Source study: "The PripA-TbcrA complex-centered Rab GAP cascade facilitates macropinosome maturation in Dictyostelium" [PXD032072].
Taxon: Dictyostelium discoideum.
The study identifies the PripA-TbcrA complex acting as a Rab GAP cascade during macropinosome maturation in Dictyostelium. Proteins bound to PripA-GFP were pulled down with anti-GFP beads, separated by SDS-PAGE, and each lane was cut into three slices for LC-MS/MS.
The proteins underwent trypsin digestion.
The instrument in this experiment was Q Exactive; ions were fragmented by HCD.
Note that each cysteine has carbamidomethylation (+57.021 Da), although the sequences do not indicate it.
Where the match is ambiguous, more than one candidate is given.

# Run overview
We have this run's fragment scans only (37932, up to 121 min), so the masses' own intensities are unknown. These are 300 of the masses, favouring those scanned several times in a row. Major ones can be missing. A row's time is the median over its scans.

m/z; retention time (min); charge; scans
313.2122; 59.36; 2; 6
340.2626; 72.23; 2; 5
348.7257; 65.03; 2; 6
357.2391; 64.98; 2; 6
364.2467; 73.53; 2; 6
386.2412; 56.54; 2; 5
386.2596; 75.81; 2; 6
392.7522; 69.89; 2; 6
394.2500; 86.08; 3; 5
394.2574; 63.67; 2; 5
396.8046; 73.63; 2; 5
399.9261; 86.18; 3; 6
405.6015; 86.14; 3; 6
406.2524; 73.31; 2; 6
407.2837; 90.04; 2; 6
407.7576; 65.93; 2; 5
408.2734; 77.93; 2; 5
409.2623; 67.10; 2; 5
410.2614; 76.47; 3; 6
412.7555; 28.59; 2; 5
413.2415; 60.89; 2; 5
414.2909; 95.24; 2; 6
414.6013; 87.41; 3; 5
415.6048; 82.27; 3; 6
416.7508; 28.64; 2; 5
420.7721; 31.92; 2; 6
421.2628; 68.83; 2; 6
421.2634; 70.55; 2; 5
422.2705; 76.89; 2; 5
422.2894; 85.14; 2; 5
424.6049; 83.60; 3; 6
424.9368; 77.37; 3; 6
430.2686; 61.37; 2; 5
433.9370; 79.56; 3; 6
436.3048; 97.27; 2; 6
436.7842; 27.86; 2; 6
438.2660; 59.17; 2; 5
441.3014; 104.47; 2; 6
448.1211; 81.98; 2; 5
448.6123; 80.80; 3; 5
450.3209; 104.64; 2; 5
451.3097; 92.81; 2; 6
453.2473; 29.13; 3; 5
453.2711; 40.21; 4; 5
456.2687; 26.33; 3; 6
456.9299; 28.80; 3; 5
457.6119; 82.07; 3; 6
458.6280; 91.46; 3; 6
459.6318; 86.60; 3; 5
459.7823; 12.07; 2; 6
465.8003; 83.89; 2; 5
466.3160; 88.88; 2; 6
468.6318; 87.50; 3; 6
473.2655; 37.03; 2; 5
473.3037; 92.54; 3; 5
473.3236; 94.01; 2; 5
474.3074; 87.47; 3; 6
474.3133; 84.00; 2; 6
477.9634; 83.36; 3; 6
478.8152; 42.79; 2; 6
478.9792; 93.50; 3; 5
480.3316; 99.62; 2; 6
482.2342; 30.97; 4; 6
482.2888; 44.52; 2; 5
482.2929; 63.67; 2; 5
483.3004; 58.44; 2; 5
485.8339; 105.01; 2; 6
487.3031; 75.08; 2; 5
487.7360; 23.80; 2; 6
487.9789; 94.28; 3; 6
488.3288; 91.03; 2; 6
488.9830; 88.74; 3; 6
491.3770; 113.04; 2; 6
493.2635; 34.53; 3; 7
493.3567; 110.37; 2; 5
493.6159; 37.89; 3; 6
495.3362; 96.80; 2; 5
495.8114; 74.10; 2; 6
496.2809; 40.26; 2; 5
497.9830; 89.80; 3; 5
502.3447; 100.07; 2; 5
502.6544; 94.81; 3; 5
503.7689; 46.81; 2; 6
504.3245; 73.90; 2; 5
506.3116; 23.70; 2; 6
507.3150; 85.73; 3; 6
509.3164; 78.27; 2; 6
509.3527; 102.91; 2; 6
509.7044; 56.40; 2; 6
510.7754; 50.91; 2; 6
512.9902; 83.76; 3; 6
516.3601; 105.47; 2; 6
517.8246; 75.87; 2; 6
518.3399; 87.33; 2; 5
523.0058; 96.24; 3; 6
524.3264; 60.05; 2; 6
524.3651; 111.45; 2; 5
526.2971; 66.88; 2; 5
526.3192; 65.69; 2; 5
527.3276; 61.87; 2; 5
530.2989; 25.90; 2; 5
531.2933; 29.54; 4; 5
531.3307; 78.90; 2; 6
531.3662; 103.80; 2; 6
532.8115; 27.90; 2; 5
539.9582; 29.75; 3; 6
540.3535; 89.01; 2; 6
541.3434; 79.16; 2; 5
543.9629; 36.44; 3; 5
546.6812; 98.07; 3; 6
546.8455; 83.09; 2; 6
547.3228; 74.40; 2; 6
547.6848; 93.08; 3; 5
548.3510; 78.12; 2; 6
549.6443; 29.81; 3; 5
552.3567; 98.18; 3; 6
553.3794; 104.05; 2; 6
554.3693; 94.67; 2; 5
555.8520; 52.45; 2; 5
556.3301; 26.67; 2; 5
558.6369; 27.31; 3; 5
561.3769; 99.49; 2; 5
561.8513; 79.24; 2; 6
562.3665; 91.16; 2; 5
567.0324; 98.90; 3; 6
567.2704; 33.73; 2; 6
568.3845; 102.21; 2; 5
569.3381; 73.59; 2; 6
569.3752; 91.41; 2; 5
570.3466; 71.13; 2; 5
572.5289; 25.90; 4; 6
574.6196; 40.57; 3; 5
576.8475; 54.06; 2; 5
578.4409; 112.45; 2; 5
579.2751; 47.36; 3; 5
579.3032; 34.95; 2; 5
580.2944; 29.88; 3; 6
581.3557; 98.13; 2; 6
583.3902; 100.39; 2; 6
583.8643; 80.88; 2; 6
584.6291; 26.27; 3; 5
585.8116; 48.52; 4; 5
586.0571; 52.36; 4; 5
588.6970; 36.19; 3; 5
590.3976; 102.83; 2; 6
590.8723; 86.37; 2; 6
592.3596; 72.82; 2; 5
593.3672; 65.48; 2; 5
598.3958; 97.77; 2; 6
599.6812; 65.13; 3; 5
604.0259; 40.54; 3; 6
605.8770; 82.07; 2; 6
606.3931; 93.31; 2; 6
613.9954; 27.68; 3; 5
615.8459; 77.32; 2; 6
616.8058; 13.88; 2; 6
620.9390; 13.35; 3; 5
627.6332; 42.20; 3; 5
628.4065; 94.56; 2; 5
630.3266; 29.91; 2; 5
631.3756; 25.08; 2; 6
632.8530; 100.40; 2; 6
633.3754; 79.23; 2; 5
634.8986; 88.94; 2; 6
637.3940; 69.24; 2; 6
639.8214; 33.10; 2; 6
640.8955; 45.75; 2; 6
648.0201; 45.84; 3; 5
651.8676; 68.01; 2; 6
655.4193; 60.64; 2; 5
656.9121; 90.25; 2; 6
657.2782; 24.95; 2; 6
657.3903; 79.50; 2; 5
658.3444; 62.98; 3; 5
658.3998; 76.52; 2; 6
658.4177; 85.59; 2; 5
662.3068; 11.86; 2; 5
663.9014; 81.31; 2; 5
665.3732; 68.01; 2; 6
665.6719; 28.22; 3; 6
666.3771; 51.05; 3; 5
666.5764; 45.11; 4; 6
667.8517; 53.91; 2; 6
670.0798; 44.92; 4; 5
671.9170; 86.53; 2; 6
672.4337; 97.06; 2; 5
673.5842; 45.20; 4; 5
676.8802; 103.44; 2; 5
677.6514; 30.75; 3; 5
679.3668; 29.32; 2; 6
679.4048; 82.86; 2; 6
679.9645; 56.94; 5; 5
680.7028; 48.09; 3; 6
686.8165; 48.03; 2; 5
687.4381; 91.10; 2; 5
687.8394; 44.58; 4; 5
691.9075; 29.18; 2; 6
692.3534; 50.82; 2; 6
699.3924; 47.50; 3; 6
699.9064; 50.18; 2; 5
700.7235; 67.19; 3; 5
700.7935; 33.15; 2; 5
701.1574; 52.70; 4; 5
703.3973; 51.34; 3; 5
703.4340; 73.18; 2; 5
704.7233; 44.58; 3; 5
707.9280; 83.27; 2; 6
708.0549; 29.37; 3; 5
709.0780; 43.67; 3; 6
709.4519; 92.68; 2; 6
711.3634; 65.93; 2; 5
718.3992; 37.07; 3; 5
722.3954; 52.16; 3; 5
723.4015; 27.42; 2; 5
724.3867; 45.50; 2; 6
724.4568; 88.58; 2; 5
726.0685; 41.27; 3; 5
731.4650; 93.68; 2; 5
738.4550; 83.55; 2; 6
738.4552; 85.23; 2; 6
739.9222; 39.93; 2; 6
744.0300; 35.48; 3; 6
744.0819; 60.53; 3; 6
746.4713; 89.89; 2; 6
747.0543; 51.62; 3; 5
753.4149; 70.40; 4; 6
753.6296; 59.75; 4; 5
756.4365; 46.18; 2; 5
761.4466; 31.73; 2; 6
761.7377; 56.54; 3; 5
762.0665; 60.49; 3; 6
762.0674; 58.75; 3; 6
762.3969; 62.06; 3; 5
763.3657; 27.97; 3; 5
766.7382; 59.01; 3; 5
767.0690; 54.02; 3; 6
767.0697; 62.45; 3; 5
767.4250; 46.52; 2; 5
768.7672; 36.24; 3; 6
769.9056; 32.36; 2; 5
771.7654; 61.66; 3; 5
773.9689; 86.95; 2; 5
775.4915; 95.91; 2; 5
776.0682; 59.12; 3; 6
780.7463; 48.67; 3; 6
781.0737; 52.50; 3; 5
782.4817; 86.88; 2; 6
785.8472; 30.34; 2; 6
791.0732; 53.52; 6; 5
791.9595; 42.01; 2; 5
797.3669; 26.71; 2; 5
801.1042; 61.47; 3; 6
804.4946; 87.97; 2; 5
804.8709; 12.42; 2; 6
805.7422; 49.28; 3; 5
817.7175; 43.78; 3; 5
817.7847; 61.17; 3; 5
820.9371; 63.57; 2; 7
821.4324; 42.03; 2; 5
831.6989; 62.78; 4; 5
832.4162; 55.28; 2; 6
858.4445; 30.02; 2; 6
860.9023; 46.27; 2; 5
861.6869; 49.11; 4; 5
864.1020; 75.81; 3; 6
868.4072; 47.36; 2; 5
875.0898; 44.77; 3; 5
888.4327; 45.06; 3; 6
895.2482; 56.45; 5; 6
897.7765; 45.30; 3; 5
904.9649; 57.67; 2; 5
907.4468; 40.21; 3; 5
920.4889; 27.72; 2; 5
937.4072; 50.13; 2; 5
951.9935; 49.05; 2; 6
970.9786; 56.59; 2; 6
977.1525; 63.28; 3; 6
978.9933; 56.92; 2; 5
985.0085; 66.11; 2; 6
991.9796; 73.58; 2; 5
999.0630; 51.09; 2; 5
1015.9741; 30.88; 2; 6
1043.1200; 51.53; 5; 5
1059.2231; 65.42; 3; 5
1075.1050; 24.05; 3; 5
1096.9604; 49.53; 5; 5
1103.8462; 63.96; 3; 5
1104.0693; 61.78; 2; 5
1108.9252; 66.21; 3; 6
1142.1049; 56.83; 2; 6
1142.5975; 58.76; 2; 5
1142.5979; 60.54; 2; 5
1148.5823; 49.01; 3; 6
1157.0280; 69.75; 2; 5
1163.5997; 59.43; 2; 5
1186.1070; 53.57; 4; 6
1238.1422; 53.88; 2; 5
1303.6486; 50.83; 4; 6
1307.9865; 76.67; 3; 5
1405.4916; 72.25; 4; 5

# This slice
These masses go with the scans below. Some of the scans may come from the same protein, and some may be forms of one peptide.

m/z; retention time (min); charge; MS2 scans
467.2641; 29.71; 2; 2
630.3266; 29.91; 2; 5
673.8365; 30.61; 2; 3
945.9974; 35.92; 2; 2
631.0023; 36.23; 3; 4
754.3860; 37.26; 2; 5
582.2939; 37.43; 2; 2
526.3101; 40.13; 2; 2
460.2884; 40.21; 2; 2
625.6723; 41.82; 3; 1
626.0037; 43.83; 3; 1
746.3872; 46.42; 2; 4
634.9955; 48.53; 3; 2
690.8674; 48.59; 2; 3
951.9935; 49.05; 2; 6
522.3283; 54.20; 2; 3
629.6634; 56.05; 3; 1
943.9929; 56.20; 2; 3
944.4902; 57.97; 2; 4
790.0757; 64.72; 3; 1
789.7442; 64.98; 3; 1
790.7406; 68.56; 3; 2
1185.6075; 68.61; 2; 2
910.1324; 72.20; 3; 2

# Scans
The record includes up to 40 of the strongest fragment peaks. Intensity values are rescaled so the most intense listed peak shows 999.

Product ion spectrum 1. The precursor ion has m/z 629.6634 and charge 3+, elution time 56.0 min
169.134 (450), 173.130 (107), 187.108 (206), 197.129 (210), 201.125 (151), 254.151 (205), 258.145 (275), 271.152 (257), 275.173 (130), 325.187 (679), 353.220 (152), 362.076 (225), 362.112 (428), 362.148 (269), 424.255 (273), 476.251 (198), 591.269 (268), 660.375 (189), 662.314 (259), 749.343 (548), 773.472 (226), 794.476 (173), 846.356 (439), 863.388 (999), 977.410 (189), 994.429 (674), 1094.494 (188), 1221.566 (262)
Peptide: VSLGLPVGAVMNSADNSGAK
Confidence: 99%
Peak identities:
169.134 450 internal PV-28
173.130 107 ?
187.108 206 b2
197.129 210 internal PV
201.125 151 y2-17
254.151 205 internal PVG
258.145 275 y3-17
271.152 257 ?
275.173 130 y3
325.187 679 internal PVGA
353.220 152 ?
362.076 225 ?
362.112 428 ?
362.148 269 ?
424.255 273 internal PVGAV
476.251 198 y5
591.269 268 y6
660.375 189 ?
662.314 259 y7
749.343 548 y8
773.472 226 ?
794.476 173 b9
846.356 439 y9-17
863.388 999 y9
977.410 189 y10-17
994.429 674 y10
1094.494 188 ?
1221.566 262 y13

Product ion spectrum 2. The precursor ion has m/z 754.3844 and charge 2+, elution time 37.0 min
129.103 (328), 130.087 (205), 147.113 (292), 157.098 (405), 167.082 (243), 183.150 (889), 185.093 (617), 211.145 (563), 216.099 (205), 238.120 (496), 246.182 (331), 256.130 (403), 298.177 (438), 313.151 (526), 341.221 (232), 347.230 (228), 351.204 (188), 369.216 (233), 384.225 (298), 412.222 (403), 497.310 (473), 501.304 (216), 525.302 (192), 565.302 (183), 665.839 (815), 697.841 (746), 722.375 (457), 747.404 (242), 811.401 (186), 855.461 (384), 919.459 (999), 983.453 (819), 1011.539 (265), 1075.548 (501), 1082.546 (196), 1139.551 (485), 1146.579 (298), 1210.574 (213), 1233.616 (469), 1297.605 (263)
Peptide: LPSAGVGDM[Oxidation]VM[Oxidation]ATVK
Confidence: 99%
Peak identities:
129.103 328 y1-18
130.087 205 y1-17
147.113 292 y1
157.098 405 internal GV
167.082 243 internal PS-18
183.150 889 a2
185.093 617 internal PS
211.145 563 b2
216.099 205 internal SAG
238.120 496 internal PSA-18
246.182 331 y2
256.130 403 internal PSA
298.177 438 b3
313.151 526 internal PSAG
341.221 232 a4
347.230 228 y3
351.204 188 b4-18
369.216 233 b4
384.225 298 ?
412.222 403 internal PSAGV
497.310 473 a6
501.304 216 y5-64
525.302 192 b6
565.302 183 y5
665.839 815 y14-64^2
697.841 746 y14^2
722.375 457 ?
747.404 242 ?
811.401 186 y7
855.461 384 ?
919.459 999 y9-64
983.453 819 y9
1011.539 265 ?
1075.548 501 y11-64
1082.546 196 ?
1139.551 485 y11
1146.579 298 y12-64
1210.574 213 y12
1233.616 469 y13-64
1297.605 263 y13

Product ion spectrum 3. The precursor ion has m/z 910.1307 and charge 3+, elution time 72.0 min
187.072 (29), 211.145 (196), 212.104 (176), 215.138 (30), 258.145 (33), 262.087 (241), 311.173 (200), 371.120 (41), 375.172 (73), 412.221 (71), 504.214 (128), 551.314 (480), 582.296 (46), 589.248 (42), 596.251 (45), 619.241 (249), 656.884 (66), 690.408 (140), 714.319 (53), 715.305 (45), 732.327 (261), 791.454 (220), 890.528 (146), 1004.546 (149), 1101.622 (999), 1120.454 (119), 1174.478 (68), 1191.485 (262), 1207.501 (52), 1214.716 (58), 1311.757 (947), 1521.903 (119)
Peptide: NM[Oxidation]IEDIGESDSPIPLPNVTSTILEK
Confidence: 99%
Peak identities:
187.072 29 internal GE
211.145 196 internal PI
212.104 176 internal PN
215.138 30 internal TI
258.145 33 y2-18
262.087 241 b2
311.173 200 b3-64
371.120 41 ?
375.172 73 b3
412.221 71 internal PNVT
504.214 128 b4
551.314 480 y10^2
582.296 46 ?
589.248 42 ?
596.251 45 ?
619.241 249 b5
656.884 66 ?
690.408 140 y6
714.319 53 b6-18
715.305 45 b6-17
732.327 261 b6
791.454 220 y7
890.528 146 y8
1004.546 149 ?
1101.622 999 y10
1120.454 119 b10
1174.478 68 ?
1191.485 262 ?
1207.501 52 b11
1214.716 58 y11
1311.757 947 y12
1521.903 119 y14

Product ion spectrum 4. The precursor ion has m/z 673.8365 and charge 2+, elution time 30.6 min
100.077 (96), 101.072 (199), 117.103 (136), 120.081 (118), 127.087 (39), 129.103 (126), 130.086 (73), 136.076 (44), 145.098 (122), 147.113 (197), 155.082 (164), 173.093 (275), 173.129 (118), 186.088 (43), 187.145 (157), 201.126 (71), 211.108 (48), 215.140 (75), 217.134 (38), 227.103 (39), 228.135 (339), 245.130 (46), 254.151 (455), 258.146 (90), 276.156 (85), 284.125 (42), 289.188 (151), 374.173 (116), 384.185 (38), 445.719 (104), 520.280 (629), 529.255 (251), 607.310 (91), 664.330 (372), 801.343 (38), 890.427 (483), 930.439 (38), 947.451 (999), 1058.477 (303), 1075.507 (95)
Peptide: ATVQGPEGSPFEK
Confidence: 99%
Peak identities:
100.077 96 ?
101.072 199 imm(Q)
117.103 136 ?
120.081 118 imm(F)
127.087 39 ?
129.103 126 y1-18
130.086 73 y1-17
136.076 44 ?
145.098 122 a2
147.113 197 y1
155.082 164 b2-18
173.093 275 b2
173.129 118 internal TV-28
186.088 43 internal QG
187.145 157 ?
201.126 71 internal TV
211.108 48 ?
215.140 75 ?
217.134 38 internal PF-28
227.103 39 internal PE
228.135 339 internal VQ
245.130 46 internal PF
254.151 455 b3-18
258.146 90 y2-18
276.156 85 y2
284.125 42 internal GPE
289.188 151 ?
374.173 116 internal PFE
384.185 38 ?
445.719 104 y8^2
520.280 629 y4
529.255 251 y10-18^2
607.310 91 y5
664.330 372 y6
801.343 38 ?
890.427 483 y8
930.439 38 ?
947.451 999 y9
1058.477 303 y10-17
1075.507 95 y10

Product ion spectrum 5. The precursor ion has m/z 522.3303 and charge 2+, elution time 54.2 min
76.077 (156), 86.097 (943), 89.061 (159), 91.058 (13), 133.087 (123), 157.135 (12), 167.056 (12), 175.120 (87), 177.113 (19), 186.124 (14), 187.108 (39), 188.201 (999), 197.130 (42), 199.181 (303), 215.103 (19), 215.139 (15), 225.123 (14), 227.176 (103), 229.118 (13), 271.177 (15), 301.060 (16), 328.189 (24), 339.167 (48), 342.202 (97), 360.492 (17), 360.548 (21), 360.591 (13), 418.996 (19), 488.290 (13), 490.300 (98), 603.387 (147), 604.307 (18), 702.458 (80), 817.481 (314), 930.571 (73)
Peptide: ILDVLTTIR
Confidence: 99%
Peak identities:
76.077 156 ?
86.097 943 imm(L/I)
89.061 159 ?
91.058 13 ?
133.087 123 ?
157.135 12 ?
167.056 12 ?
175.120 87 y1
177.113 19 ?
186.124 14 ?
187.108 39 internal DV-28
188.201 999 ?
197.130 42 internal LT-18
199.181 303 a2
215.103 19 internal DV
215.139 15 internal LT
225.123 14 ?
227.176 103 b2
229.118 13 internal LD
271.177 15 y2-17
301.060 16 ?
328.189 24 internal LDV
339.167 48 ?
342.202 97 b3
360.492 17 ?
360.548 21 ?
360.591 13 ?
418.996 19 ?
488.290 13 ?
490.300 98 y4
603.387 147 y5
604.307 18 ?
702.458 80 y6
817.481 314 y7
930.571 73 y8

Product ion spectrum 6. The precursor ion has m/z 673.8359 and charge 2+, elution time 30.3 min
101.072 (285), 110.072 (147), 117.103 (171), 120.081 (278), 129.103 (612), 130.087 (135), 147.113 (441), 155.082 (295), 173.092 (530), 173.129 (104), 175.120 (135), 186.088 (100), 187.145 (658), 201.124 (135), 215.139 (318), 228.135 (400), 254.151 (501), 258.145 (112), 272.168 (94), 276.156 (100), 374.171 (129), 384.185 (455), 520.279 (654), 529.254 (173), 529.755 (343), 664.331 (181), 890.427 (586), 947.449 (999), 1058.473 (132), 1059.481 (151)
The same precursor as scan 4 and at about the same time. The peaks in common include that scan's b2, y1, y2, y4, y6, y8 and y9.
Peptide: ATVQGPEGSPFEK
Confidence: 99%
Peak identities:
101.072 285 imm(Q)
110.072 147 ?
117.103 171 ?
120.081 278 imm(F)
129.103 612 y1-18
130.087 135 y1-17
147.113 441 y1
155.082 295 b2-18
173.092 530 b2
173.129 104 internal TV-28
175.120 135 ?
186.088 100 internal QG
187.145 658 ?
201.124 135 internal TV
215.139 318 ?
228.135 400 internal VQ
254.151 501 b3-18
258.145 112 y2-18
272.168 94 ?
276.156 100 y2
374.171 129 internal PFE
384.185 455 ?
520.279 654 y4
529.254 173 y10-18^2
529.755 343 ?
664.331 181 y6
890.427 586 y8
947.449 999 y9
1058.473 132 y10-17
1059.481 151 y10-17+i

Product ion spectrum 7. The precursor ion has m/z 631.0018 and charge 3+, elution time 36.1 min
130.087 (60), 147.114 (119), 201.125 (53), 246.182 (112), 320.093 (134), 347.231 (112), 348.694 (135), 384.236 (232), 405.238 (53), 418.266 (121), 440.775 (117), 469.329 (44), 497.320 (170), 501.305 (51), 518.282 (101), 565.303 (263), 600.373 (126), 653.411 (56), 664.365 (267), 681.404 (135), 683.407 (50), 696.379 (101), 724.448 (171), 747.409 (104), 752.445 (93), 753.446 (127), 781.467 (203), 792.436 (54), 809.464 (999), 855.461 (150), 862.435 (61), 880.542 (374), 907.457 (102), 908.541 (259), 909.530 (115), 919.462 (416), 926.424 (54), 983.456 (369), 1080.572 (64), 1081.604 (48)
Against scan 2, this peptide measures about 383.23 Da heavier. Shared peaks include that scan's y1, y2, y3, y5 and y9. Moved by the same mass: that scan's b3 to 681.404 (b6 here), b4 to 752.445 (b7 here), b6 to 908.541 (b9 here).
Peptide: LNRLPSAGVGDM[Oxidation]VM[Oxidation]ATVK
Confidence: 99%
Peak identities:
130.087 60 y1-17
147.114 119 y1
201.125 53 y4-17^2
246.182 112 y2
320.093 134 internal GDM[Oxidation]
347.231 112 y3
348.694 135 ?
384.236 232 b3
405.238 53 b8^2
418.266 121 y4
440.775 117 ?
469.329 44 a4
497.320 170 b4
501.305 51 y5-64
518.282 101 ?
565.303 263 y5
600.373 126 y6-64
653.411 56 a6
664.365 267 y6
681.404 135 b6
683.407 50 ?
696.379 101 ?
724.448 171 a7
747.409 104 y7-64
752.445 93 b7
753.446 127 ?
781.467 203 a8
792.436 54 b8-17
809.464 999 b8
855.461 150 ?
862.435 61 y8-64
880.542 374 a9
907.457 102 ?
908.541 259 b9
909.530 115 ?
919.462 416 y9-64
926.424 54 y8
983.456 369 y9
1080.572 64 b11
1081.604 48 ?

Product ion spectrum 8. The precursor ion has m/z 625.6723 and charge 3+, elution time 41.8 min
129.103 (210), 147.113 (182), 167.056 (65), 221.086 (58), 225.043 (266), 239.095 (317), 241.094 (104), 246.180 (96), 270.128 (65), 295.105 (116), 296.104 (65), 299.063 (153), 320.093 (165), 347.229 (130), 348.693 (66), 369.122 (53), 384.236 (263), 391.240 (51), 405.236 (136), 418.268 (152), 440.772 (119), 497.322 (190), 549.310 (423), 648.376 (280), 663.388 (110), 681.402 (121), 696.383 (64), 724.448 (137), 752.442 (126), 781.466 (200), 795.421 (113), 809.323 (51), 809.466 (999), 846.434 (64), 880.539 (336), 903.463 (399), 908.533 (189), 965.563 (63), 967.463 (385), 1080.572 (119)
Against scan 7, the neutral mass is about 15.99 Da lighter. The peaks in common include scan 7's b8, b8^2, b9, b11, y1, y2, y3 and y4. Shifted by that mass: scan 7's y5 to 549.310, y6 to 648.376, y9 to 967.463.
Peptide: LNRLPSAGVGDM[Oxidation]VMATVK
Confidence: 99%
Peak identities:
129.103 210 y1-18
147.113 182 y1
167.056 65 ?
221.086 58 ?
225.043 266 ?
239.095 317 ?
241.094 104 ?
246.180 96 y2
270.128 65 ?
295.105 116 ?
296.104 65 ?
299.063 153 ?
320.093 165 internal GDM[Oxidation]
347.229 130 y3
348.693 66 ?
369.122 53 ?
384.236 263 b3
391.240 51 ?
405.236 136 b8^2
418.268 152 y4
440.772 119 ?
497.322 190 b4
549.310 423 y5
648.376 280 y6
663.388 110 b6-18
681.402 121 b6
696.383 64 ?
724.448 137 a7
752.442 126 b7
781.466 200 a8
795.421 113 y7
809.323 51 ?
809.466 999 b8
846.434 64 ?
880.539 336 a9
903.463 399 y9-64
908.533 189 b9
965.563 63 b10
967.463 385 y9
1080.572 119 b11

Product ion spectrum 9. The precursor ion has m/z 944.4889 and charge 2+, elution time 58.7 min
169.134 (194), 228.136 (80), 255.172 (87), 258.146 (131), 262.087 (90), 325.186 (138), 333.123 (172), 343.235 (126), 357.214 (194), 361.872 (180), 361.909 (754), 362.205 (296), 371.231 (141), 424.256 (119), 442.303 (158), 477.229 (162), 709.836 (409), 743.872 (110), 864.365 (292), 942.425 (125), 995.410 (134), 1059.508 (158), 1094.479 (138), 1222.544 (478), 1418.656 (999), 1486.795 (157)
Against scan 1, the neutral mass is about 0.99 Da heavier. Moved by the same mass: scan 1's y9 to 864.365, y10 to 995.410, y13 to 1222.544.
Peptide: VSLGLPVGAVMNSADN[Deamidated]SGAK
Confidence: 90%
Peak identities:
169.134 194 ?
228.136 80 internal VGA
255.172 87 ?
258.146 131 y3-17
262.087 90 ?
325.186 138 internal PVGA
333.123 172 internal MNS
343.235 126 ?
357.214 194 b4
361.872 180 ?
361.909 754 ?
362.205 296 y4
371.231 141 internal SLGL
424.256 119 internal PVGAV
442.303 158 ?
477.229 162 y5
709.836 409 y15^2
743.872 110 ?
864.365 292 y9
942.425 125 ?
995.410 134 y10
1059.508 158 ?
1094.479 138 y11
1222.544 478 y13
1418.656 999 y15
1486.795 157 ?

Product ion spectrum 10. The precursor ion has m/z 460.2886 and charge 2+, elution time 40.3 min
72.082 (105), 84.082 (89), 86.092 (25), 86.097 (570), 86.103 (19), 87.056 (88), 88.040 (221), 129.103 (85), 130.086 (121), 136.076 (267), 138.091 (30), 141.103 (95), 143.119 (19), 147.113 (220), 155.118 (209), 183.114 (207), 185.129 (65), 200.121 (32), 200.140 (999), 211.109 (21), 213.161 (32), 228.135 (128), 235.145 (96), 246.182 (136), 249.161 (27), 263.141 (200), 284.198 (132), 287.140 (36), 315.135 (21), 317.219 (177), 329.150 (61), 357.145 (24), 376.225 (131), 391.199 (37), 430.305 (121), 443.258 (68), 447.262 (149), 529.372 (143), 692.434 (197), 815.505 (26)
Peptide: NLYVIAVK
Confidence: 99%
Peak identities:
72.082 105 imm(V)
84.082 89 imm(K-17)
86.092 25 ?
86.097 570 imm(L/I)
86.103 19 ?
87.056 88 a1
88.040 221 ?
129.103 85 y1-18
130.086 121 y1-17
136.076 267 imm(Y)
138.091 30 ?
141.103 95 ?
143.119 19 ?
147.113 220 y1
155.118 209 ?
183.114 207 ?
185.129 65 internal IA
200.121 32 ?
200.140 999 a2
211.109 21 b2-17
213.161 32 internal VI
228.135 128 b2
235.145 96 internal YV-28
246.182 136 y2
249.161 27 ?
263.141 200 internal YV
284.198 132 internal VIA
287.140 36 ?
315.135 21 ?
317.219 177 y3
329.150 61 ?
357.145 24 ?
376.225 131 internal LYV
391.199 37 b3
430.305 121 y4
443.258 68 ?
447.262 149 internal YVIA
529.372 143 y5
692.434 197 y6
815.505 26 ?

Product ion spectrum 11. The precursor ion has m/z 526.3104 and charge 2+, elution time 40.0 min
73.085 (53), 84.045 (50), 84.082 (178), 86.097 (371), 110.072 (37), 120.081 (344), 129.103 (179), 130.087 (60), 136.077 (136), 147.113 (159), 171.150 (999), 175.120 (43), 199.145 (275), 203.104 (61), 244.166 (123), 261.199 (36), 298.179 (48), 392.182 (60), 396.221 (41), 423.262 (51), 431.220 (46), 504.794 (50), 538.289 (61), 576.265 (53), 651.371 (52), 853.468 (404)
Peptide: VVTTIDYLK
Confidence: 99%
Peak identities:
73.085 53 ?
84.045 50 ?
84.082 178 imm(K-17)
86.097 371 imm(L/I)
110.072 37 ?
120.081 344 ?
129.103 179 y1-18
130.087 60 y1-17
136.077 136 imm(Y)
147.113 159 y1
171.150 999 a2
175.120 43 ?
199.145 275 b2
203.104 61 internal TT
244.166 123 ?
261.199 36 ?
298.179 48 ?
392.182 60 internal IDY
396.221 41 ?
423.262 51 y3
431.220 46 ?
504.794 50 ?
538.289 61 y4
576.265 53 ?
651.371 52 y5
853.468 404 y7

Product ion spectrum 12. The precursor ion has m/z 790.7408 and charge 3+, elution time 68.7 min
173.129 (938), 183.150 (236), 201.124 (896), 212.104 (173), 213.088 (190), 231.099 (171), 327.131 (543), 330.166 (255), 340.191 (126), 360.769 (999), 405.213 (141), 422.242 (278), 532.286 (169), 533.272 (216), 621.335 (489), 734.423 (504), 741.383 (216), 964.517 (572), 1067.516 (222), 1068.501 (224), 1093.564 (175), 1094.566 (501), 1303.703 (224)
Peptide: SILTDPNPDNPLETEIAQQFK
Confidence: 90%
Peak identities:
173.129 938 a2
183.150 236 ?
201.124 896 b2
212.104 173 internal PN
213.088 190 internal DP
231.099 171 internal ET
327.131 543 internal DPN
330.166 255 internal LTD
340.191 126 internal PLE
360.769 999 ?
405.213 141 y3-17
422.242 278 y3
532.286 169 ?
533.272 216 y4-17
621.335 489 y5
734.423 504 y6
741.383 216 b7
964.517 572 y8
1067.516 222 b10
1068.501 224 ?
1093.564 175 y9
1094.566 501 ?
1303.703 224 y11

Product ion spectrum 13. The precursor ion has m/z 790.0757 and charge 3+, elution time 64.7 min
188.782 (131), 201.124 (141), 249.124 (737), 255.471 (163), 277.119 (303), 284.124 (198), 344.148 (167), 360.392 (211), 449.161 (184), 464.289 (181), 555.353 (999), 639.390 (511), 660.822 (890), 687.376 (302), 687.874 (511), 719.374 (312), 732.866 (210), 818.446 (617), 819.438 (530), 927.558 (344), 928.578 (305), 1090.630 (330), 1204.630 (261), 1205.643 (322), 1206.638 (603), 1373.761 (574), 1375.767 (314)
Peptide: GVFSM[Oxidation]DIDIPADYPFKPPTLK as its M+1 isotope
Confidence: 90%
Peak identities:
188.782 131 ?
201.124 141 ?
249.124 737 ?
255.471 163 ?
277.119 303 ?
284.124 198 internal PAD
344.148 167 internal DID
360.392 211 ?
449.161 184 ?
464.289 181 y8^2
555.353 999 y5
639.390 511 ?
660.822 890 ?
687.376 302 y12^2
687.874 511 y12^2+i
719.374 312 ?
732.866 210 ?
818.446 617 ?
819.438 530 ?
927.558 344 y8
928.578 305 ?
1090.630 330 y9
1204.630 261 ?
1205.643 322 y10
1206.638 603 y10+i
1373.761 574 y12
1375.767 314 ?

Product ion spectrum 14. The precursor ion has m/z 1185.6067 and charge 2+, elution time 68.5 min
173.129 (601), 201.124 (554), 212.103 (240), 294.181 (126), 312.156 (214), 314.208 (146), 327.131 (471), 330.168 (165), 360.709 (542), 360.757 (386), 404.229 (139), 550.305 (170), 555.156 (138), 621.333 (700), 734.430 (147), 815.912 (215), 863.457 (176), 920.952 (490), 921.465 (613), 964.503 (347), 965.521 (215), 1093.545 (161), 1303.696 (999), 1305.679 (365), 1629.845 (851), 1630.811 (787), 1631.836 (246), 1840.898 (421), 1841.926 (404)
Same neutral mass as scan 12, at another charge and at about the same time. The peaks in common include that scan's b2, y5, y6, y8, y9 and y11.
Peptide: SILTDPNPDNPLETEIAQQFK
Confidence: 99%
Peak identities:
173.129 601 a2
201.124 554 b2
212.103 240 internal PN
294.181 126 y2
312.156 214 internal LTD-18
314.208 146 b3
327.131 471 internal DPN
330.168 165 internal LTD
360.709 542 ?
360.757 386 ?
404.229 139 y3-18
550.305 170 y4
555.156 138 ?
621.333 700 y5
734.430 147 y6
815.912 215 ?
863.457 176 y7
920.952 490 y16^2
921.465 613 ?
964.503 347 y8
965.521 215 ?
1093.545 161 y9
1303.696 999 y11
1305.679 365 ?
1629.845 851 ?
1630.811 787 ?
1631.836 246 ?
1840.898 421 y16
1841.926 404 ?

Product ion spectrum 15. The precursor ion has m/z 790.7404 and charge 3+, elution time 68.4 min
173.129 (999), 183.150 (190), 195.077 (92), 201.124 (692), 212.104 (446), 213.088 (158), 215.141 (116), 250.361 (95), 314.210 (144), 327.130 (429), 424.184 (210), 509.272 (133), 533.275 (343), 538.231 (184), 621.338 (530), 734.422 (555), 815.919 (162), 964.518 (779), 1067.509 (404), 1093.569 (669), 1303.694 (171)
Same neutral mass as scan 14, at another charge and at about the same time. The peaks in common include that scan's b2, b3, y5, y6, y8, y9 and y11.
Peptide: SILTDPNPDNPLETEIAQQFK
Confidence: 90%
Peak identities:
173.129 999 a2
183.150 190 ?
195.077 92 ?
201.124 692 b2
212.104 446 internal PN
213.088 158 internal DP
215.141 116 internal LT
250.361 95 ?
314.210 144 b3
327.130 429 internal DPN
424.184 210 internal DPNP
509.272 133 ?
533.275 343 y4-17
538.231 184 internal PNPDN
621.338 530 y5
734.422 555 y6
815.919 162 ?
964.518 779 y8
1067.509 404 b10
1093.569 669 y9
1303.694 171 y11

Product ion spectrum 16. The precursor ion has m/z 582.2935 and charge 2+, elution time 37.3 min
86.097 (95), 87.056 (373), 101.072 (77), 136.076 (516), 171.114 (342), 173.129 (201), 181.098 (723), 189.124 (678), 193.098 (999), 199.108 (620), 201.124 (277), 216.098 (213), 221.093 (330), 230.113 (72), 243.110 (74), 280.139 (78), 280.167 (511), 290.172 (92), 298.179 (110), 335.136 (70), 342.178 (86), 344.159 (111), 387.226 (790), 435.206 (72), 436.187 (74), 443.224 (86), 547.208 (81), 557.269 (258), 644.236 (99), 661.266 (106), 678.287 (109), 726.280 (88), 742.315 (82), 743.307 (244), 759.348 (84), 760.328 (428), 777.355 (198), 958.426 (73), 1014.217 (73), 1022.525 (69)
Peptide: GYNTQNVPTVA
Confidence: 99%
Peak identities:
86.097 95 ?
87.056 373 imm(N)
101.072 77 imm(Q)
136.076 516 imm(Y)
171.114 342 y2-18
173.129 201 internal TV-28
181.098 723 internal PT-18
189.124 678 y2
193.098 999 a2
199.108 620 internal PT
201.124 277 internal TV
216.098 213 internal NT
221.093 330 b2
230.113 72 internal TQ
243.110 74 internal QN
280.139 78 ?
280.167 511 internal VPT-18
290.172 92 y3
298.179 110 internal VPT
335.136 70 b3
342.178 86 internal QNV
344.159 111 internal NTQ
387.226 790 y4
435.206 72 ?
436.187 74 b4
443.224 86 internal TQNV
547.208 81 ?
557.269 258 ?
644.236 99 ?
661.266 106 b6-17
678.287 109 b6
726.280 88 ?
742.315 82 ?
743.307 244 ?
759.348 84 b7-18
760.328 428 b7-17
777.355 198 b7
958.426 73 b9-17
1014.217 73 ?
1022.525 69 ?

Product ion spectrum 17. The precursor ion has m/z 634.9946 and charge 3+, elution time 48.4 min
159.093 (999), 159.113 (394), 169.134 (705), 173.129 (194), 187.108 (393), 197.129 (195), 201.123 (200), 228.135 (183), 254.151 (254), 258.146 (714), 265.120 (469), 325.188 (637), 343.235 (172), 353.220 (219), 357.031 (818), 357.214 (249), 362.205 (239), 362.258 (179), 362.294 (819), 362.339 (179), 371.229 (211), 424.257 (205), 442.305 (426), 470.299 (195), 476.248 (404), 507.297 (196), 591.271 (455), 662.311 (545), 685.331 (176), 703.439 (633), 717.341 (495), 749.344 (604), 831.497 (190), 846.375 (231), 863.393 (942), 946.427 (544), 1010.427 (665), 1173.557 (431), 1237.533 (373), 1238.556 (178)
Relative to scan 1, the neutral mass is about 15.99 Da heavier. The peaks in common include scan 1's b2, y5, y6, y7, y8 and y9. Shifted by that mass: that scan's y10 to 1010.427.
Peptide: VSLGLPVGAVM[Oxidation]NSADNSGAK
Confidence: 99%
Peak identities:
159.093 999 ?
159.113 394 a2
169.134 705 internal PV-28
173.129 194 ?
187.108 393 b2
197.129 195 internal PV
201.123 200 y2-17
228.135 183 internal VGA
254.151 254 internal PVG
258.146 714 y3-17
265.120 469 ?
325.188 637 internal PVGA
343.235 172 ?
353.220 219 ?
357.031 818 ?
357.214 249 b4
362.205 239 y4
362.258 179 ?
362.294 819 ?
362.339 179 ?
371.229 211 internal SLGL
424.257 205 internal PVGAV
442.305 426 a5
470.299 195 b5
476.248 404 y5
507.297 196 ?
591.271 455 y6
662.311 545 y7
685.331 176 ?
703.439 633 ?
717.341 495 y15^2
749.344 604 y8
831.497 190 ?
846.375 231 ?
863.393 942 y9
946.427 544 y10-64
1010.427 665 y10
1173.557 431 y13-64
1237.533 373 ?
1238.556 178 ?

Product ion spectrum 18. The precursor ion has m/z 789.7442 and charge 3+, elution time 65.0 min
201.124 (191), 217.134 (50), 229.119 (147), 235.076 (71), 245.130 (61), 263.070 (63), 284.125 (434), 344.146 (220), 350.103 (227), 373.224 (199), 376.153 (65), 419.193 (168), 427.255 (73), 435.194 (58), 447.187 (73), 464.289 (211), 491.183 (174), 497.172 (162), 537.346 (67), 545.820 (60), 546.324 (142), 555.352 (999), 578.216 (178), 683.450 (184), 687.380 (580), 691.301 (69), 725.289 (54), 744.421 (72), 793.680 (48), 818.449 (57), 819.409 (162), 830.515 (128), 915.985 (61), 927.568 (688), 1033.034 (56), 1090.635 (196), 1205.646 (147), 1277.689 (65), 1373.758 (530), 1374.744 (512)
Peptide: GVFSM[Oxidation]DIDIPADYPFKPPTLK
Confidence: 90%
Peak identities:
201.124 191 internal DI-28
217.134 50 internal PF-28
229.119 147 internal DI
235.076 71 internal SM[Oxidation]
245.130 61 internal PF
263.070 63 internal M[Oxidation]D
284.125 434 internal PAD
344.146 220 internal DID
350.103 227 internal SM[Oxidation]D
373.224 199 internal PFK
376.153 65 internal M[Oxidation]DI
419.193 168 ?
427.255 73 ?
435.194 58 ?
447.187 73 internal PADY
464.289 211 y8^2
491.183 174 internal M[Oxidation]DID
497.172 162 internal FSM[Oxidation]D
537.346 67 y5-18
545.820 60 y9^2
546.324 142 ?
555.352 999 y5
578.216 178 ?
683.450 184 y6
687.380 580 y12^2
691.301 69 ?
725.289 54 ?
744.421 72 ?
793.680 48 ?
818.449 57 ?
819.409 162 ?
830.515 128 y7
915.985 61 ?
927.568 688 y8
1033.034 56 ?
1090.635 196 y9
1205.646 147 y10
1277.689 65 ?
1373.758 530 y12
1374.744 512 ?

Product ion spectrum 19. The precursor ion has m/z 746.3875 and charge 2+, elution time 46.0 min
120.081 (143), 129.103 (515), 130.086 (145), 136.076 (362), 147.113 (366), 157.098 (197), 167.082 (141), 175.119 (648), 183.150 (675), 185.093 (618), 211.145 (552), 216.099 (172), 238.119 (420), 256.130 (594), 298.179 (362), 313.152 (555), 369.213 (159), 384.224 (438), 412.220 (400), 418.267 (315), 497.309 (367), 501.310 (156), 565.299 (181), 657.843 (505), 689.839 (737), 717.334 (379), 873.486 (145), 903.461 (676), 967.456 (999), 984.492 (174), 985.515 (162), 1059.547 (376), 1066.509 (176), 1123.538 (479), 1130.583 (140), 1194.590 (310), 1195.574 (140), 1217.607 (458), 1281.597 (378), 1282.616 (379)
Against scan 2, this peptide measures about 15.99 Da lighter. Recurring here: that scan's b2, b3, b4, y1 and y5. Moved by the same mass, divided by the ion's charge: that scan's y9 to 967.456, y11 to 1123.538, y12 to 1194.590, y13 to 1281.597, y14^2 to 689.839.
Peptide: LPSAGVGDMVM[Oxidation]ATVK
Confidence: 90%
Other contenders: LPSAGVGDM[Oxidation]VMATVK 5%
Positional isomers that this scan does not fully resolve.
Peak identities, taking the likeliest candidate:
120.081 143 ?
129.103 515 y1-18
130.086 145 y1-17
136.076 362 ?
147.113 366 y1
157.098 197 ?
167.082 141 ?
175.119 648 ?
183.150 675 a2
185.093 618 ?
211.145 552 b2
216.099 172 internal SAG
238.119 420 internal PSA-18
256.130 594 internal PSA
298.179 362 b3
313.152 555 internal PSAG
369.213 159 b4
384.224 438 ?
412.220 400 internal PSAGV
418.267 315 y4
497.309 367 ?
501.310 156 ?
565.299 181 y5
657.843 505 y14-64^2
689.839 737 y14^2
717.334 379 ?
873.486 145 ?
903.461 676 y9-64
967.456 999 y9
984.492 174 ?
985.515 162 ?
1059.547 376 y11-64
1066.509 176 y10
1123.538 479 y11
1130.583 140 y12-64
1194.590 310 y12
1195.574 140 ?
1217.607 458 ?
1281.597 378 y13
1282.616 379 ?

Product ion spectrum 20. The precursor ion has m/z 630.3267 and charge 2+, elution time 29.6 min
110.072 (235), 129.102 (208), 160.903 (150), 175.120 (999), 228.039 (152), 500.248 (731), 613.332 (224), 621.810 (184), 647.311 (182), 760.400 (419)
Peptide: RLDDIPPYDR
Confidence: 90%
Peak identities:
110.072 235 ?
129.102 208 ?
160.903 150 ?
175.120 999 y1
228.039 152 ?
500.248 731 b4
613.332 224 b5
621.810 184 precursor-17^2
647.311 182 y5
760.400 419 y6

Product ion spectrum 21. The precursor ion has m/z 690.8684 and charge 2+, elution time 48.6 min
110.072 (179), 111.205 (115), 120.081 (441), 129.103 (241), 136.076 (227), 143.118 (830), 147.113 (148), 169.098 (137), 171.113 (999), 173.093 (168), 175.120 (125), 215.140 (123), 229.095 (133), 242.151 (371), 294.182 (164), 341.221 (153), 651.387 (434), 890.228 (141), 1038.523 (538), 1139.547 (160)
Peptide: GLATGENSPIFFK
Confidence: 99%
Peak identities:
110.072 179 ?
111.205 115 ?
120.081 441 imm(F)
129.103 241 y1-18
136.076 227 ?
143.118 830 a2
147.113 148 y1
169.098 137 ?
171.113 999 b2
173.093 168 internal AT
175.120 125 ?
215.140 123 ?
229.095 133 ?
242.151 371 b3
294.182 164 y2
341.221 153 ?
651.387 434 y5
890.228 141 ?
1038.523 538 y9
1139.547 160 ?

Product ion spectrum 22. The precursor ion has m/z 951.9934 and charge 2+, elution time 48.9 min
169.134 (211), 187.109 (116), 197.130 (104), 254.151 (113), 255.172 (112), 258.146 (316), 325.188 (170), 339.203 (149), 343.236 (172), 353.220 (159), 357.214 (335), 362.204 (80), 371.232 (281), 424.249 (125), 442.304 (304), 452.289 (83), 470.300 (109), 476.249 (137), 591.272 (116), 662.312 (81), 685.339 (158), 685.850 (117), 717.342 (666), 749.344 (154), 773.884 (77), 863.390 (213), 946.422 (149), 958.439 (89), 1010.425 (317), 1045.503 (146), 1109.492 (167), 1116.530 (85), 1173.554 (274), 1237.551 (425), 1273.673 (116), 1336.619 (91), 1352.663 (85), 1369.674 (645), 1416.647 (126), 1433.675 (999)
The same neutral mass as scan 17, at another charge. Recurring here: scan 17's y4, y5, y6, y7, y8, y9, y10 and y15^2.
Peptide: VSLGLPVGAVM[Oxidation]NSADNSGAK
Confidence: 99%
Peak identities:
169.134 211 internal PV-28
187.109 116 b2
197.130 104 internal PV
254.151 113 internal PVG
255.172 112 ?
258.146 316 y3-17
325.188 170 internal PVGA
339.203 149 b4-18
343.236 172 ?
353.220 159 ?
357.214 335 b4
362.204 80 y4
371.232 281 internal SLGL
424.249 125 ?
442.304 304 a5
452.289 83 b5-18
470.300 109 b5
476.249 137 y5
591.272 116 y6
662.312 81 y7
685.339 158 y15-64^2
685.850 117 ?
717.342 666 y15^2
749.344 154 y8
773.884 77 y16^2
863.390 213 y9
946.422 149 y10-64
958.439 89 ?
1010.425 317 y10
1045.503 146 ?
1109.492 167 y11
1116.530 85 y12-64
1173.554 274 y13-64
1237.551 425 y13
1273.673 116 ?
1336.619 91 y14
1352.663 85 ?
1369.674 645 y15-64
1416.647 126 y15-17
1433.675 999 y15

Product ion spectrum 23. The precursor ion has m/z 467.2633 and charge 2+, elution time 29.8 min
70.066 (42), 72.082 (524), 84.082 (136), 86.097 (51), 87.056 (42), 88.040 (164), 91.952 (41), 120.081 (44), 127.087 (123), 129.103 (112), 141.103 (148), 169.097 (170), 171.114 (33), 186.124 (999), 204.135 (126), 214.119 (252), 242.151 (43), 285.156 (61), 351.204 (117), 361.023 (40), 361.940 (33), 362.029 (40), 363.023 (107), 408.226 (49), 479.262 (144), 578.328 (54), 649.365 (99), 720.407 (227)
Peptide: NVAAVAGFGK
Confidence: 99%
Peak identities:
70.066 42 ?
72.082 524 imm(V)
84.082 136 imm(K-17)
86.097 51 ?
87.056 42 a1
88.040 164 ?
91.952 41 ?
120.081 44 imm(F)
127.087 123 ?
129.103 112 y1-18
141.103 148 ?
169.097 170 ?
171.114 33 internal VA
186.124 999 a2
204.135 126 y2
214.119 252 b2
242.151 43 internal VAA
285.156 61 b3
351.204 117 y3
361.023 40 ?
361.940 33 ?
362.029 40 ?
363.023 107 ?
408.226 49 y4
479.262 144 y5
578.328 54 y6
649.365 99 y7
720.407 227 y8

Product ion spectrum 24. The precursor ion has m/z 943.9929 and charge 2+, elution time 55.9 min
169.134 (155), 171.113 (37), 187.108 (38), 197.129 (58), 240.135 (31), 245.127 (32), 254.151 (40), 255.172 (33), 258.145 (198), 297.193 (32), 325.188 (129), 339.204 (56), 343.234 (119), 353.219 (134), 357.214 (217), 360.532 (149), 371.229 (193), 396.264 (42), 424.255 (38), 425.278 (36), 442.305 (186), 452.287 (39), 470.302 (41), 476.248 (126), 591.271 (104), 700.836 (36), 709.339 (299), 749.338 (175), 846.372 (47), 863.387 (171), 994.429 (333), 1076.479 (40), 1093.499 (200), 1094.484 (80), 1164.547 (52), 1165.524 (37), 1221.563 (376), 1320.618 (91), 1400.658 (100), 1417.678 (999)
Same neutral mass as scan 1, in a different charge state and at about the same time. Shared peaks include that scan's b2, y5, y6, y8, y9, y10 and y13.
Peptide: VSLGLPVGAVMNSADNSGAK
Confidence: 99%
Peak identities:
169.134 155 internal PV-28
171.113 37 internal LG
187.108 38 b2
197.129 58 internal PV
240.135 31 ?
245.127 32 ?
254.151 40 internal PVG
255.172 33 ?
258.145 198 y3-17
297.193 32 ?
325.188 129 internal PVGA
339.204 56 b4-18
343.234 119 ?
353.219 134 ?
357.214 217 b4
360.532 149 ?
371.229 193 internal SLGL
396.264 42 ?
424.255 38 internal PVGAV
425.278 36 ?
442.305 186 a5
452.287 39 b5-18
470.302 41 b5
476.248 126 y5
591.271 104 y6
700.836 36 y15-17^2
709.339 299 y15^2
749.338 175 y8
846.372 47 y9-17
863.387 171 y9
994.429 333 y10
1076.479 40 y11-17
1093.499 200 y11
1094.484 80 ?
1164.547 52 y12
1165.524 37 ?
1221.563 376 y13
1320.618 91 y14
1400.658 100 y15-17
1417.678 999 y15

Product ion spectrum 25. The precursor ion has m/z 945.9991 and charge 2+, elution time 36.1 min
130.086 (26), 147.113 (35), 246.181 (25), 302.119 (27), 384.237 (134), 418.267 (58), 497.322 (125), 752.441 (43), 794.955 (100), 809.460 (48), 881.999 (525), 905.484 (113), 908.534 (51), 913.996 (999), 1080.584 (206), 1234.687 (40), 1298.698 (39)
The same neutral mass as scan 7, at another charge and at about the same time. Recurring here: scan 7's b4, b7, b8, b9, b11, y1, y2 and y4.
Peptide: LNRLPSAGVGDM[Oxidation]VM[Oxidation]ATVK
Confidence: 99%
Peak identities:
130.086 26 y1-17
147.113 35 y1
246.181 25 y2
302.119 27 ?
384.237 134 b3
418.267 58 y4
497.322 125 b4
752.441 43 b7
794.955 100 ?
809.460 48 b8
881.999 525 ?
905.484 113 ?
908.534 51 b9
913.996 999 precursor-64^2
1080.584 206 b11
1234.687 40 ?
1298.698 39 ?

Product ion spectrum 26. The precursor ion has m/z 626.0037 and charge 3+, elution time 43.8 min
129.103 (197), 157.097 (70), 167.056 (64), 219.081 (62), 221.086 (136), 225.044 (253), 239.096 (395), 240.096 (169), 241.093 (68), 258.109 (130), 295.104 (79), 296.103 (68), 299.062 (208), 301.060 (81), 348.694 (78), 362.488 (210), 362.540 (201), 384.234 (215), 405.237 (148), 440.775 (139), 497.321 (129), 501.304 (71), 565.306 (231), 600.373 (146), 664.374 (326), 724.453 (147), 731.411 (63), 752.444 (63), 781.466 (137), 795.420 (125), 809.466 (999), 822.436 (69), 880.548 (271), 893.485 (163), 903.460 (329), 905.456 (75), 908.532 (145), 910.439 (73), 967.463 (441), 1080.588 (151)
Peptide: LNRLPSAGVGDMVM[Oxidation]ATVK as its M+1 isotope
Confidence: 99%
Peak identities:
129.103 197 y1-18
157.097 70 internal GV
167.056 64 ?
219.081 62 internal M[Oxidation]A
221.086 136 ?
225.044 253 ?
239.096 395 ?
240.096 169 ?
241.093 68 ?
258.109 130 ?
295.104 79 ?
296.103 68 ?
299.062 208 ?
301.060 81 ?
348.694 78 ?
362.488 210 ?
362.540 201 ?
384.234 215 b3
405.237 148 b8^2
440.775 139 ?
497.321 129 b4
501.304 71 y5-64
565.306 231 y5
600.373 146 y6-64
664.374 326 y6
724.453 147 a7
731.411 63 y7-64
752.444 63 b7
781.466 137 a8
795.420 125 y7
809.466 999 b8
822.436 69 ?
880.548 271 ?
893.485 163 ?
903.460 329 y9-64
905.456 75 ?
908.532 145 b9
910.439 73 y8
967.463 441 y9
1080.588 151 b11

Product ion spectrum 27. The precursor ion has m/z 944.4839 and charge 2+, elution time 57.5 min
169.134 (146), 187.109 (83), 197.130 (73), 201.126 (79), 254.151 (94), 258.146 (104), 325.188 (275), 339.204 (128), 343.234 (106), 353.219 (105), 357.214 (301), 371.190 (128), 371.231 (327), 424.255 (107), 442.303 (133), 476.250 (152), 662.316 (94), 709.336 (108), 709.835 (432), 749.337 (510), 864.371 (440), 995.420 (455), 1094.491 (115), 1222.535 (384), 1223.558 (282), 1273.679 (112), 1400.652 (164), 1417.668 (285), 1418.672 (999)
Same precursor as scan 9. A modification may sit on another residue here, which would move the fragments between the two sites. Shared peaks include that scan's b4, y9, y10, y11, y13, y15 and y15^2.
Peptide: VSLGLPVGAVMN[Deamidated]SADNSGAK
Confidence: 98%
Peak identities:
169.134 146 internal PV-28
187.109 83 b2
197.130 73 internal PV
201.126 79 y2-17
254.151 94 internal PVG
258.146 104 y3-17
325.188 275 internal PVGA
339.204 128 b4-18
343.234 106 ?
353.219 105 ?
357.214 301 b4
371.190 128 ?
371.231 327 internal SLGL
424.255 107 internal PVGAV
442.303 133 ?
476.250 152 y5
662.316 94 y7
709.336 108 ?
709.835 432 y15^2
749.337 510 y8
864.371 440 y9
995.420 455 y10
1094.491 115 y11
1222.535 384 y13
1223.558 282 ?
1273.679 112 ?
1400.652 164 y15-18
1417.668 285 ?
1418.672 999 y15

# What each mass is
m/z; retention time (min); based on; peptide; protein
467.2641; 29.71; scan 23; NVAAVAGFGK; rps30-1
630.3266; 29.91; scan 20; RLDDIPPYDR; fpaA (or a close relative)
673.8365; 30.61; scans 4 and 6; ATVQGPEGSPFEK; ubcB
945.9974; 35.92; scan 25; LNRLPSAGVGDM[Oxidation]VM[Oxidation]ATVK; rpl23
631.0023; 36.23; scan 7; LNRLPSAGVGDM[Oxidation]VM[Oxidation]ATVK; rpl23
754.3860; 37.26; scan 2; LPSAGVGDM[Oxidation]VM[Oxidation]ATVK; rpl23
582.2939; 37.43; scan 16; GYNTQNVPTVA; rps30-1
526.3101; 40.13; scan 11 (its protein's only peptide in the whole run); VVTTIDYLK; DNA/RNA-binding protein Alba-like domain-containing protein (Q54U70) (rests on one peptide)
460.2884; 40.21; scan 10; NLYVIAVK; rpl23
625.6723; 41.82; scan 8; LNRLPSAGVGDM[Oxidation]VMATVK; rpl23
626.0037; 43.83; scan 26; LNRLPSAGVGDMVM[Oxidation]ATVK as its M+1 isotope; rpl23
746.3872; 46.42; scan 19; LPSAGVGDMVM[Oxidation]ATVK (site uncertain); rpl23
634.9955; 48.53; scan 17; VSLGLPVGAVM[Oxidation]NSADNSGAK; rpl23
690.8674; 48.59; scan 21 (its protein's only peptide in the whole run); GLATGENSPIFFK; arcE (rests on one peptide)
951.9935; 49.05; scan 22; VSLGLPVGAVM[Oxidation]NSADNSGAK; rpl23
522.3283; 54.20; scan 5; ILDVLTTIR; ubcB
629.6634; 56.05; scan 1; VSLGLPVGAVMNSADNSGAK; rpl23
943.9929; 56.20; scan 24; VSLGLPVGAVMNSADNSGAK; rpl23
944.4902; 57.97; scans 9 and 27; VSLGLPVGAVMN[Deamidated]SADNSGAK; rpl23
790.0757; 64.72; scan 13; GVFSM[Oxidation]DIDIPADYPFKPPTLK as its M+1 isotope; ubcB
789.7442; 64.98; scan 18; GVFSM[Oxidation]DIDIPADYPFKPPTLK; ubcB
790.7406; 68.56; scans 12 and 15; SILTDPNPDNPLETEIAQQFK; ubcB
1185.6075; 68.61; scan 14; SILTDPNPDNPLETEIAQQFK; ubcB
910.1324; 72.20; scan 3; NM[Oxidation]IEDIGESDSPIPLPNVTSTILEK; fpaA

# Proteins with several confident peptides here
- Scans 1, 2, 7, 8, 9, 10, 17, 19, 22, 24, 25, 26 and 27: 4 peptides of Large ribosomal subunit protein uL14 (rpl23, Q54G86). These scans cover residues 13-40 and 46-63 of its 136 residues.
- Scans 3 and 20: 2 peptides of SCF ubiquitin ligase complex protein SKP1a (fpaA, P52285). These scans cover residues 29-53 and 77-86 of its 162 residues. 1 of the peptides could also come from a close relative.
- Scans 4, 5, 6, 12, 13, 14, 15 and 18: 4 peptides of Ubiquitin conjugating enzyme E2 B (ubcB, Q94490). These scans cover residues 36-69 and 100-129 of its 148 residues.
- Scans 16 and 23: 2 peptides of Small ribosomal subunit protein eS30 (rps30-1, Q556Y1). These scans cover residues 44-53 and 56-66 of its 66 residues.